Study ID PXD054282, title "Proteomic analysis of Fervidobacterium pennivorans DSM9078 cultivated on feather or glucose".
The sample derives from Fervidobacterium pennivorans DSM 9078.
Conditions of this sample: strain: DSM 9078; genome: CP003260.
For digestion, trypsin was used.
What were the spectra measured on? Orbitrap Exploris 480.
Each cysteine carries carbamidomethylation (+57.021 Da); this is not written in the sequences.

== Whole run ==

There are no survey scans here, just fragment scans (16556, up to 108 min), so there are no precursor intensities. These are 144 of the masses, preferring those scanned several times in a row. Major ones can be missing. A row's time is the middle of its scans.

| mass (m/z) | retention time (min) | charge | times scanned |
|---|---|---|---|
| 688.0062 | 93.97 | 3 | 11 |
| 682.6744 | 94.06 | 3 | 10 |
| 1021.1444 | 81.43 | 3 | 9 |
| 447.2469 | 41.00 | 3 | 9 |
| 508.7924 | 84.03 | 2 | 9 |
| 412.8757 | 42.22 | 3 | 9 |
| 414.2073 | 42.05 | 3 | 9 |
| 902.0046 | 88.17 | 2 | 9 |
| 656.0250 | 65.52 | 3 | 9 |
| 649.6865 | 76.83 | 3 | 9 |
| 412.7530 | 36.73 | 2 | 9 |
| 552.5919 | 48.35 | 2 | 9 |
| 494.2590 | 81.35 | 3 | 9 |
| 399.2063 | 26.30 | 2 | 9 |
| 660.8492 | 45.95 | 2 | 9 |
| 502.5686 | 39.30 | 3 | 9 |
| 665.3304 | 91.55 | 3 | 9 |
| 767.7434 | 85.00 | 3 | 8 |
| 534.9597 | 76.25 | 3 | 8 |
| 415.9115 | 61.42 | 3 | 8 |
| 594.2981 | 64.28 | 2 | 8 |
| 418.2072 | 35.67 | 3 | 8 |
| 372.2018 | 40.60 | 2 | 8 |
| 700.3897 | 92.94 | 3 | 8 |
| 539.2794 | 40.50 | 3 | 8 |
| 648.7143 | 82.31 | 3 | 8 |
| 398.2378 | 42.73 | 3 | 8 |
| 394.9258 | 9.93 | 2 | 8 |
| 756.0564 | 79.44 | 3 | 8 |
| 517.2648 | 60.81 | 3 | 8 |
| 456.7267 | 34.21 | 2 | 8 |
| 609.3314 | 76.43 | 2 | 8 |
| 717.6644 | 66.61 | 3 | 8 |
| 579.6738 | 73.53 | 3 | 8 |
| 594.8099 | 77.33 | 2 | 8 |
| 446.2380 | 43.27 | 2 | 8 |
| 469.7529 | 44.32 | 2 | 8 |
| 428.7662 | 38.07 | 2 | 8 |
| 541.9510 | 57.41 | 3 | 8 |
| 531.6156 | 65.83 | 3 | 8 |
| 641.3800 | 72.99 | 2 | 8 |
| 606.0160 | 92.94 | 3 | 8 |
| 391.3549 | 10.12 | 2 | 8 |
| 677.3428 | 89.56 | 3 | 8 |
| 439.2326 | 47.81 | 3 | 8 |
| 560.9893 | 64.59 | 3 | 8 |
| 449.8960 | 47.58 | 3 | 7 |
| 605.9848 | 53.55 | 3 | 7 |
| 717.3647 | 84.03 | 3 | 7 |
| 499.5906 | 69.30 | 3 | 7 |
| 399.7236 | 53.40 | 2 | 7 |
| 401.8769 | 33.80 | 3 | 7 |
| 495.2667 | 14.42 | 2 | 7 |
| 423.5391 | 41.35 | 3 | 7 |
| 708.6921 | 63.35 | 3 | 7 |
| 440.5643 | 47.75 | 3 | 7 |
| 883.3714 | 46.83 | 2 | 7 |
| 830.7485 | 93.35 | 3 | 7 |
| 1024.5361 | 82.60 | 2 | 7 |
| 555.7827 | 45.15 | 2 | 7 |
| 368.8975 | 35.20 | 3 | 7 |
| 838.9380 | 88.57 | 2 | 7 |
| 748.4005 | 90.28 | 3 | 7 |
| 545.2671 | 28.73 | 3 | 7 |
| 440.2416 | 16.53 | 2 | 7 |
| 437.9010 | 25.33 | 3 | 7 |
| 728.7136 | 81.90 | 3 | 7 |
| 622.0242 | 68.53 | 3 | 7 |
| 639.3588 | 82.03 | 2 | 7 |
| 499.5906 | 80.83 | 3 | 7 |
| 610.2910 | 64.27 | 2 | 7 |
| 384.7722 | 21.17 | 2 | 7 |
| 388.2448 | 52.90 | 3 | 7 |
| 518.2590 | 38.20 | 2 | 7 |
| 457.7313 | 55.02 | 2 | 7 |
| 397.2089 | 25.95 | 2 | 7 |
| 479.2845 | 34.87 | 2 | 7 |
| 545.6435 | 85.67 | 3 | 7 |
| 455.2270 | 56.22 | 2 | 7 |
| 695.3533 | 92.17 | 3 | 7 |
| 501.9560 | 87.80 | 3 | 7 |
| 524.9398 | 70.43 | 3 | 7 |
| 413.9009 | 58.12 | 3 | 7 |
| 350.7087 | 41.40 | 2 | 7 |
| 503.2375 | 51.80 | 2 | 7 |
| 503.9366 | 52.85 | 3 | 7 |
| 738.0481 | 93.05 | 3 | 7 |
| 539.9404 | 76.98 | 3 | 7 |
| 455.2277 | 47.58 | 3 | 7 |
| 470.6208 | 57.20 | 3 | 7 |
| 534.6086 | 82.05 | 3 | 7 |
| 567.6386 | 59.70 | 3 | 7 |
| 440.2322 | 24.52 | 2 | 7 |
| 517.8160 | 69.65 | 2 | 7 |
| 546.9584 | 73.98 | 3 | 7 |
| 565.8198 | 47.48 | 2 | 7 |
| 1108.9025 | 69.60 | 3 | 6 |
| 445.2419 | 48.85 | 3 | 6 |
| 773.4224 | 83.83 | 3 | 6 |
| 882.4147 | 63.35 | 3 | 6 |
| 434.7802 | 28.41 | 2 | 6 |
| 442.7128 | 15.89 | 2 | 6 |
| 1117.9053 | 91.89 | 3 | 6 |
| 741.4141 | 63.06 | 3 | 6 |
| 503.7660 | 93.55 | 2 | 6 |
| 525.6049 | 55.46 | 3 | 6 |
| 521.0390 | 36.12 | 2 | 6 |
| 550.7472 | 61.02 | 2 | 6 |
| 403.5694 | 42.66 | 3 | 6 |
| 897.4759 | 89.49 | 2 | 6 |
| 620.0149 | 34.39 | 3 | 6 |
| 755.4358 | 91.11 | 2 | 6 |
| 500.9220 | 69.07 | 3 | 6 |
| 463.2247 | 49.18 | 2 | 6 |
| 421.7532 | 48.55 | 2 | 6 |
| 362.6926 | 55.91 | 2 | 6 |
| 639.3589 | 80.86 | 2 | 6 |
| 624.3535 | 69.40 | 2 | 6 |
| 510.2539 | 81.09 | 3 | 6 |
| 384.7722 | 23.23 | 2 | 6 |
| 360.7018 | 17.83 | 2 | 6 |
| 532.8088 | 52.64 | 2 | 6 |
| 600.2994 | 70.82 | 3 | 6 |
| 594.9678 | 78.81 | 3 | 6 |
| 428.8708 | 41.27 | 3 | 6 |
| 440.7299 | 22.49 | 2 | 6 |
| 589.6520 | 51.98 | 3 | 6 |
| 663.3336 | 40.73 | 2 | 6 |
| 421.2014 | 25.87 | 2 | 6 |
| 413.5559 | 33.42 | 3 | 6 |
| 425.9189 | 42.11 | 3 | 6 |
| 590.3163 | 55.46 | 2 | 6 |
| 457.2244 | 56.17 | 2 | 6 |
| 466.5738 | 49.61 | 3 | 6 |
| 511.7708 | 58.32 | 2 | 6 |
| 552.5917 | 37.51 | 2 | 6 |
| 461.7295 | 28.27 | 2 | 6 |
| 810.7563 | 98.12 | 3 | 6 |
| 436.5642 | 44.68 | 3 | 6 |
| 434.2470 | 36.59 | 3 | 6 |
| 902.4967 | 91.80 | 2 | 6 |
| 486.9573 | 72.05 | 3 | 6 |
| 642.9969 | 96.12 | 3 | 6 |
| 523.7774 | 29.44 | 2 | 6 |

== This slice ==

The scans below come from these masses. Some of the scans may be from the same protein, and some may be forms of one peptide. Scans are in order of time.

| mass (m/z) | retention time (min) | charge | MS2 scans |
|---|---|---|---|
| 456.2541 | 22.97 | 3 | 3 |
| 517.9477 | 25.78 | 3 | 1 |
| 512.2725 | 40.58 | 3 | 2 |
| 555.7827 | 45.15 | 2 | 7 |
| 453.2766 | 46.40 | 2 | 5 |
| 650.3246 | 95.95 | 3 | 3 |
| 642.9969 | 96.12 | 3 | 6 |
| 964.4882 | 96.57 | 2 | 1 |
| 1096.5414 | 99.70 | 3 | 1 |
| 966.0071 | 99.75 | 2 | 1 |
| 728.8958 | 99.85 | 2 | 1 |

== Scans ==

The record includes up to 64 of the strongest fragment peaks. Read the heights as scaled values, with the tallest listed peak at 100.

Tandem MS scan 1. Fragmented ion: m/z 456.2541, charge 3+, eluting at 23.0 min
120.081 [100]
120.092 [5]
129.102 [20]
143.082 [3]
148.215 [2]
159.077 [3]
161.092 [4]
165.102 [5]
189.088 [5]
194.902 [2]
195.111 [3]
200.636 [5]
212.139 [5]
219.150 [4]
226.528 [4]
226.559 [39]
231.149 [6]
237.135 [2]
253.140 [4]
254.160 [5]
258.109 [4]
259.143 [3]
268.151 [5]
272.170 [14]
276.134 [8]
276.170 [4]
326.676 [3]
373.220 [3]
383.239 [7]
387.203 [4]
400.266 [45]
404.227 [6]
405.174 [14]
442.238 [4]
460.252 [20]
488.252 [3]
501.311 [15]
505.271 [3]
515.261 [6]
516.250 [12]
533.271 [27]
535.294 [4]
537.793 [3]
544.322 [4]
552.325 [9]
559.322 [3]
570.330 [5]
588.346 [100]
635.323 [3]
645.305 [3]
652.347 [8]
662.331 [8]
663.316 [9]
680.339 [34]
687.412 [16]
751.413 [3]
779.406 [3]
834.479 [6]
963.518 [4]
Putative peptide: KFQEFVSTPRK
Match confidence: near certain, 99%
Ions assigned: immonium F (120.081); y1-H2O (129.102); y3(2+) (200.636); internal PR (254.160); internal QE (258.109); b2-NH3 (259.143); internal FQ (276.134); b2 (276.170); y3-NH3 (383.239); b3-NH3 (387.203); y3 (400.266); b3 (404.227); internal FQE (405.174); internal STPR (442.238); y4 (501.311); a4 (505.271); b4-H2O (515.261); b4-NH3 (516.250); b4 (533.271); y5-H2O (570.330); y5 (588.346); a5 (652.347); b5-H2O (662.331); b5-NH3 (663.316); b5 (680.339); y6 (687.412); a6 (751.413); b6 (779.406); y7 (834.479); y8 (963.518)

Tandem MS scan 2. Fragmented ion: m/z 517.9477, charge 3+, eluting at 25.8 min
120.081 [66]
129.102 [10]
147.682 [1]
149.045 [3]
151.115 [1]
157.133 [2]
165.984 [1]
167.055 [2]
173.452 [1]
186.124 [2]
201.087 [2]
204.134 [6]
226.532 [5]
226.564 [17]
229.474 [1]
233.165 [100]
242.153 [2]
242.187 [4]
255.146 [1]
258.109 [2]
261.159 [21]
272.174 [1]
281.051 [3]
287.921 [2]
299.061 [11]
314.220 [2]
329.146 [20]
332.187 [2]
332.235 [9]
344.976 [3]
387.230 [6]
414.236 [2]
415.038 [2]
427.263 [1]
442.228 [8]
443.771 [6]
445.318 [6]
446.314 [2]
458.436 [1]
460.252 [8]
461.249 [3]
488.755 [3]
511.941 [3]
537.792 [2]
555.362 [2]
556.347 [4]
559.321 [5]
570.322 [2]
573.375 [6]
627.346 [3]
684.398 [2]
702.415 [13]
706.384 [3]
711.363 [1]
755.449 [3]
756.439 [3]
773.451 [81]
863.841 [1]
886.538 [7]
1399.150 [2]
Putative peptide: QGKKFQEFVSTPR
Match confidence: very likely, 90%
Ions assigned: immonium F (120.081); y2-NH3 (255.146); y2 (272.174); y4 (460.252); b8-NH3(2+) (488.755); parent-H2O(3+) (511.941); b9-H2O(2+) (537.792); y5 (559.321); y6 (706.384)
Looks chimeric with: FIAEQLKGK, 2+, precursor 517.31. Ions: y2 (204.134); b2 (261.159); y5 (573.375); y6 (702.415); y7 (773.451); y8 (886.538)

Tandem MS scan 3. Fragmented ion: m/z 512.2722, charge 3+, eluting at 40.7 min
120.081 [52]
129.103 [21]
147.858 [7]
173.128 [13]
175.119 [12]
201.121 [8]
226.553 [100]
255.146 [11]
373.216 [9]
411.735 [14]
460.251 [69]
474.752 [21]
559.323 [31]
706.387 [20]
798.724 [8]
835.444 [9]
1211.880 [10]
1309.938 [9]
Compared with scan 2, the neutral mass is about 17.03 Da lighter. Shared peaks include that scan's y4, y5 and y6.
Putative peptide: (-17.03)-QGKKFQEFVSTPR
Match confidence: near certain, 99%
Ions assigned: immonium F (120.081); y1 (175.119); y2-NH3 (255.146); y3 (373.216); y4 (460.251); y5 (559.323); y6 (706.387); y7 (835.444)

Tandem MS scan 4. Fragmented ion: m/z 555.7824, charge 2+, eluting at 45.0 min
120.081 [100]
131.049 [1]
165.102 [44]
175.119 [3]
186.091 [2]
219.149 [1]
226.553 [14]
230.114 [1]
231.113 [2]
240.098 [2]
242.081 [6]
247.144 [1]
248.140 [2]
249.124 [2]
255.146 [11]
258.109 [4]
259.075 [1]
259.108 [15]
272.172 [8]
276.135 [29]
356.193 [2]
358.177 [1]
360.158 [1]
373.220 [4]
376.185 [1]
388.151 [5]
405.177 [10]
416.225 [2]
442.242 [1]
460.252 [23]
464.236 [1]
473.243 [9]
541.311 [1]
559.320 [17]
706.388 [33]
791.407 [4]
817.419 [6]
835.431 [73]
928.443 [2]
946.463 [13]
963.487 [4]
Against scan 2, this peptide measures about 441.27 Da lighter. The peaks in common include scan 2's y2, y4, y5 and y6.
Putative peptide: FQEFVSTPR
Match confidence: near certain, 99%
Ions assigned: immonium F (120.081); y1 (175.119); internal FV-CO (219.149); internal QE-CO (230.114); internal QE-H2O (240.098); internal FV (247.144); a2 (248.140); y2-NH3 (255.146); internal QE (258.109); b2-NH3 (259.108); y2 (272.172); b2 (276.135); y3-NH3 (356.193); internal EFV-H2O (358.177); y3 (373.220); internal EFV (376.185); b3-NH3 (388.151); b3 (405.177); y4-H2O (442.242); y4 (460.252); y8-H2O(2+) (473.243); y5-H2O (541.311); y5 (559.320); y6 (706.388); y7-H2O (817.419); y7 (835.431); y8-NH3 (946.463); y8 (963.487)

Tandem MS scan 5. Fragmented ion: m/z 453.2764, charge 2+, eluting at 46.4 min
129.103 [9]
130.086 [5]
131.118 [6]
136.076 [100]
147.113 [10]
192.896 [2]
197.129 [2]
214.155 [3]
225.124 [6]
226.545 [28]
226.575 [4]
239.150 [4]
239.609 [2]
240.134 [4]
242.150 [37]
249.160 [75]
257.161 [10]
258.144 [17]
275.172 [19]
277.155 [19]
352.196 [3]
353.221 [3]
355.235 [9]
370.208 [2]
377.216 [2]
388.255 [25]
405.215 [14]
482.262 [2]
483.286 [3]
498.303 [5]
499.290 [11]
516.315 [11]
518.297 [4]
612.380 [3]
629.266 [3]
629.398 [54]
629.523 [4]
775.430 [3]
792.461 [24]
Putative peptide: LYLQIQK
Match confidence: near certain, 99%
Ions assigned: y1-H2O (129.103); y1-NH3 (130.086); immonium Y (136.076); y1 (147.113); internal LQ-CO (214.155); internal LQ (242.150); a2 (249.160); y2-H2O (257.161); y2-NH3 (258.144); y2 (275.172); b2 (277.155); internal LQI (355.235); internal QIQ (370.208); y3 (388.255); internal YLQ (405.215); y4-H2O (498.303); y4-NH3 (499.290); y4 (516.315); b4 (518.297); y5 (629.398); y6-NH3 (775.430); y6 (792.461)

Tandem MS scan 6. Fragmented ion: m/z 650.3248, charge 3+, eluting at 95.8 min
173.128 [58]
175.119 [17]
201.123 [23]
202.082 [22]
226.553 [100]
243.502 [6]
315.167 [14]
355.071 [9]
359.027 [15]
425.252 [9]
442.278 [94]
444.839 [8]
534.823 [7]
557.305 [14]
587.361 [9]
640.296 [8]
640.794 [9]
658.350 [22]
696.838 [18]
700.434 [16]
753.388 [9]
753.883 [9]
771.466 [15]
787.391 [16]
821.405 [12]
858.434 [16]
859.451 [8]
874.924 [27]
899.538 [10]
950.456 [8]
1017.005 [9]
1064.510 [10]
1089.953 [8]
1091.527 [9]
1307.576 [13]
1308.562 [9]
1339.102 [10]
Putative peptide: SLDQLIEQAAAETDPAVR and a sodium ion in place of a proton (+21.982 Da), position not fixed by the fragments
Match confidence: very likely, 90%
Ions assigned: a2 (173.128); y1 (175.119); b2 (201.123); y4-NH3 (425.252); y4 (442.278); y5 (557.305); y12(2+) (640.296); y12(2+) M+1 (640.794); y6 (658.350); y13(2+) (696.838); y14(2+) (753.388); y14(2+) M+1 (753.883); y7 (787.391); b7 (821.405); y8 (858.434); y16(2+) (874.924); b10 (1091.527)

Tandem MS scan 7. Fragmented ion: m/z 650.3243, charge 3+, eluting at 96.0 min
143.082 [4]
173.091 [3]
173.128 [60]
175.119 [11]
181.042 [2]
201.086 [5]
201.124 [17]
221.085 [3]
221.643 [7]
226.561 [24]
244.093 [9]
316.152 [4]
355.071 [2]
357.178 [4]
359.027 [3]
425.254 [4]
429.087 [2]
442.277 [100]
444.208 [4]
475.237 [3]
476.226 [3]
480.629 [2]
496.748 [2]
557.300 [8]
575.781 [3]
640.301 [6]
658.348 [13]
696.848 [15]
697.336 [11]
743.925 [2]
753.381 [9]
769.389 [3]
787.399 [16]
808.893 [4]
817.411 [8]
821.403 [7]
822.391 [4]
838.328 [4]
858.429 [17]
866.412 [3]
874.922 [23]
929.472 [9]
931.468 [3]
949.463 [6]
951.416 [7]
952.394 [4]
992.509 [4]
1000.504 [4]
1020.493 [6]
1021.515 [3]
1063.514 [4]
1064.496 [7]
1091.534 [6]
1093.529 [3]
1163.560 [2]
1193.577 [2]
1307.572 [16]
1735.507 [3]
The same precursor as scan 6 and at about the same time. Shared peaks include scan 6's y4, y6, y7, y8, y12(2+), y13(2+), y14(2+) and y16(2+).
Putative peptide: SLDQLIEQAAAETDPAVR + a sodium ion in place of a proton (+21.982 Da) (site open)
Match confidence: very likely, 90%
Ions assigned: internal AA (143.082); internal AE-CO (173.091); a2 (173.128); y1 (175.119); internal AE (201.086); b2 (201.124); y4(2+) (221.643); internal DQ (244.093); b3 (316.152); internal LDQ (357.178); y4-NH3 (425.254); y4 (442.277); b4 (444.208); b5 (557.300); y12(2+) (640.301); y6 (658.348); y13(2+) (696.848); y14(2+) (753.381); y7-H2O (769.389); y7 (787.399); y15-NH3(2+) (808.893); y15(2+) (817.411); b7 (821.403); y8 (858.429); y16-NH3(2+) (866.412); y16(2+) (874.922); y9 (929.472); y17(2+) (931.468); b8 (949.463); a9 (992.509); y10 (1000.504); b9 (1020.493); b10 (1091.534)

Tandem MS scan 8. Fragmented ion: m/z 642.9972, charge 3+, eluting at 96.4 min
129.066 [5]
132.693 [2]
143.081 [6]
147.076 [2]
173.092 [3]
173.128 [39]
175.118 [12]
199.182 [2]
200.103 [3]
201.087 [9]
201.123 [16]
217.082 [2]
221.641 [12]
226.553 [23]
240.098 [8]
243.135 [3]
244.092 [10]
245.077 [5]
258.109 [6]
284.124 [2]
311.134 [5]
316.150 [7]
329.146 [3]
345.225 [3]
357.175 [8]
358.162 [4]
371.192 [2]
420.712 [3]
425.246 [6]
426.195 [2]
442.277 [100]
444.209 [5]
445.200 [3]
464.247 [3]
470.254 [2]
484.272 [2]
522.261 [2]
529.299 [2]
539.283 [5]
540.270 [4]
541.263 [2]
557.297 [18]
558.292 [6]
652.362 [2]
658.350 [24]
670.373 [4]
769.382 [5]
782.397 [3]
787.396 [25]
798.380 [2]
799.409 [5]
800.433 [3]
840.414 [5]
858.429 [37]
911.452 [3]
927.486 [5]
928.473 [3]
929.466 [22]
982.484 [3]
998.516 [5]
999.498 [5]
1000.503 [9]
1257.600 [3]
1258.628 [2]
Against scan 7, this peptide measures about 21.98 Da lighter. Shared peaks include scan 7's y1, y4, y4(2+), y6, y7, y8, y9 and y10. Shifted by that mass: scan 7's b7 to 799.409, b8 to 927.486, b9 to 998.516.
Putative peptide: SLDQLIEQAAAETDPAVR
Match confidence: near certain, 99%
Ions assigned: internal AA (143.081); internal AE-CO (173.092); a2 (173.128); y1 (175.118); internal QA (200.103); internal AE (201.087); b2 (201.123); internal TD (217.082); y4(2+) (221.641); internal EQ-H2O (240.098); internal IE (243.135); internal DQ (244.092); internal EQ (258.109); internal DPA (284.124); internal EQA-H2O (311.134); b3 (316.150); internal EQA (329.146); y3 (345.225); internal LDQ (357.175); internal IEQ (371.192); y8-H2O(2+) (420.712); y4-NH3 (425.246); b4-H2O (426.195); y4 (442.277); b4 (444.209); internal QLIE (484.272); a5 (529.299); b5-H2O (539.283); b5-NH3 (540.270); b5 (557.297); b6-H2O (652.362); y6 (658.350); b6 (670.373); y7-H2O (769.382); b7-NH3 (782.397); y7 (787.396); b7 (799.409); y8-H2O (840.414); y8 (858.429); y9-H2O (911.452); b8 (927.486); y9 (929.466); y10-H2O (982.484); b9 (998.516); y10 (1000.503); y12 (1257.600)

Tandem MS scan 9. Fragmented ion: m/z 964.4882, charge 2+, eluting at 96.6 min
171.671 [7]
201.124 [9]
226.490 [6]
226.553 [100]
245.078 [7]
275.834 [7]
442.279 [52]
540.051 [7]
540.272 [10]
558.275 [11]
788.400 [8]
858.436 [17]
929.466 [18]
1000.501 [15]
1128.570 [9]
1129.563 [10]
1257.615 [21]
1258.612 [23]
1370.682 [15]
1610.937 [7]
Compared with scan 8, this peptide measures about 0.99 Da heavier. The peaks in common include scan 8's b2, y4, y8, y9, y10 and y12.
Putative peptide: SLDQ(+0.98)LIEQAAAETDPAVR
Match confidence: very likely, 85%
Ions assigned: b2 (201.124); internal DQ(+0.98) (245.078); y4 (442.279); b5-H2O (540.272); b5 (558.275); y8 (858.436); y9 (929.466); y10 (1000.501); y11 (1128.570); y12 (1257.615); y12 M+1 (1258.612); y13 (1370.682)

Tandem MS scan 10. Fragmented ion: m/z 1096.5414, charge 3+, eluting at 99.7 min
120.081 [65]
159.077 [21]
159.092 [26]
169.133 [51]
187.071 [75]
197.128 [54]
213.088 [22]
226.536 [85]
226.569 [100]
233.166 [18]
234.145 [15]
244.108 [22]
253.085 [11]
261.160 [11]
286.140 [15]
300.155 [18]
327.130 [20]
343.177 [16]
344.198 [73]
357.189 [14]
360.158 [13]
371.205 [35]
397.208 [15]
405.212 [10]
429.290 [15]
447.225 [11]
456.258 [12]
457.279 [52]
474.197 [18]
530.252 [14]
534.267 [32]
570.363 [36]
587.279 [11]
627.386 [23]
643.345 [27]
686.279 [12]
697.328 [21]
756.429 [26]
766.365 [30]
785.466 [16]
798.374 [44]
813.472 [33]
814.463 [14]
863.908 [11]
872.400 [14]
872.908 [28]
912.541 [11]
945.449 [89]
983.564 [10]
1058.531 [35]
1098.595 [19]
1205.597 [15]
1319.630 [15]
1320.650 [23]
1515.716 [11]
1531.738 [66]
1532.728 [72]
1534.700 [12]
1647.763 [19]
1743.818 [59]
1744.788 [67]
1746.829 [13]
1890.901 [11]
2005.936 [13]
Putative peptide: GELPVFILGWVADFPDPDNFIFTYYHSK
Match confidence: near certain, 99%
Ions assigned: immonium F (120.081); a2 (159.077); immonium W (159.092); internal PV-CO (169.133); b2 (187.071); internal PV (197.128); internal PD (213.088); internal FI-CO (233.166); y2 (234.145); internal GW (244.108); internal FI (261.160); internal VAD (286.140); b3 (300.155); internal PDN (327.130); internal GWV (343.177); internal PVF (344.198); internal LGW (357.189); internal DFP (360.158); y3 (371.205); b4 (397.208); internal LGWV (456.258); internal LPVF (457.279); internal PDNF (474.197); y4 (534.267); internal PVFIL (570.363); internal PDNFI (587.279); internal PVFILG (627.386); b6 (643.345); internal PDPDNF (686.279); y5 (697.328); b7 (756.429); y12(2+) (766.365); y6 (798.374); y14(2+) (872.400); y14(2+) M+1 (872.908); y7 (945.449); y8 (1058.531); y9 (1205.597); y10 (1319.630); y12 (1531.738); y14 (1743.818)

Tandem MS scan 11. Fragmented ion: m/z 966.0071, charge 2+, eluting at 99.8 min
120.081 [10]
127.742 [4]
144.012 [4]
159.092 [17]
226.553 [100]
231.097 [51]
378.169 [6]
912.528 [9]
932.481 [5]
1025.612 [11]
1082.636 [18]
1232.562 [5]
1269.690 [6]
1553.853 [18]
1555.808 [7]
Putative peptide: RGELPVFILGWVADFPD
Match confidence: very likely, 90%
Ions assigned: immonium F (120.081); immonium W (159.092); y2 (231.097); y3 (378.169); b8 (912.528); b9 (1025.612); b10 (1082.636); b14 (1553.853)

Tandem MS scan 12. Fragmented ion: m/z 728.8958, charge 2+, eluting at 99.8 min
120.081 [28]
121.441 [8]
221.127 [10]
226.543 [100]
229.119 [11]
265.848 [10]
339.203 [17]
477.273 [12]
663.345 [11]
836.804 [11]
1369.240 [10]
Putative peptide: IDVQPLQWPTFL
Match confidence: very likely, 90%
Ions assigned: immonium F (120.081); b2 (229.119); internal QPL (339.203); y4 (477.273); y5 (663.345)

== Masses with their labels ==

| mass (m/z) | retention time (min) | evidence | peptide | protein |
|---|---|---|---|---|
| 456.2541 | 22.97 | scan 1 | KFQEFVSTPRK | ABC-type dipeptide transport system, periplasmic component (H9UBI5) |
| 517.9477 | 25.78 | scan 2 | QGKKFQEFVSTPR | ABC-type dipeptide transport system, periplasmic component (H9UBI5) |
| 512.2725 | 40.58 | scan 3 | (-17.03)-QGKKFQEFVSTPR | ABC-type dipeptide transport system, periplasmic component (H9UBI5) |
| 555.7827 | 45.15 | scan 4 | FQEFVSTPR | ABC-type dipeptide transport system, periplasmic component (H9UBI5) |
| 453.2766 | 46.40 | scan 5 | LYLQIQK | ABC-type dipeptide transport system, periplasmic component (H9UBI5) |
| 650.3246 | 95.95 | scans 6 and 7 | SLDQLIEQAAAETDPAVR with a sodium ion in place of a proton (+21.982 Da) (unlocalised) | ABC-type dipeptide transport system, periplasmic component (H9UBI5) |
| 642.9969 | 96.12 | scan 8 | SLDQLIEQAAAETDPAVR | ABC-type dipeptide transport system, periplasmic component (H9UBI5) |
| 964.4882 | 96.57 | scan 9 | SLDQ(+0.98)LIEQAAAETDPAVR | ABC-type dipeptide transport system, periplasmic component (H9UBI5) |
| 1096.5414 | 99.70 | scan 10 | GELPVFILGWVADFPDPDNFIFTYYHSK | ABC-type dipeptide transport system, periplasmic component (H9UBI5) |
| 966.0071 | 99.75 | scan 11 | RGELPVFILGWVADFPD | ABC-type dipeptide transport system, periplasmic component (H9UBI5) |
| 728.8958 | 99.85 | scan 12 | IDVQPLQWPTFL | ABC-type dipeptide transport system, periplasmic component (H9UBI5) |

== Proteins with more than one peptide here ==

- Scans 1, 2, 3, 4, 5, 6, 7, 8, 9, 10, 11 and 12: 8 peptides of ABC-type dipeptide transport system, periplasmic component (Ferpe_0761, H9UBI5). These scans cover residues 474-485, 490-518, 525-538, 544-561 and 564-570 of its 615 residues.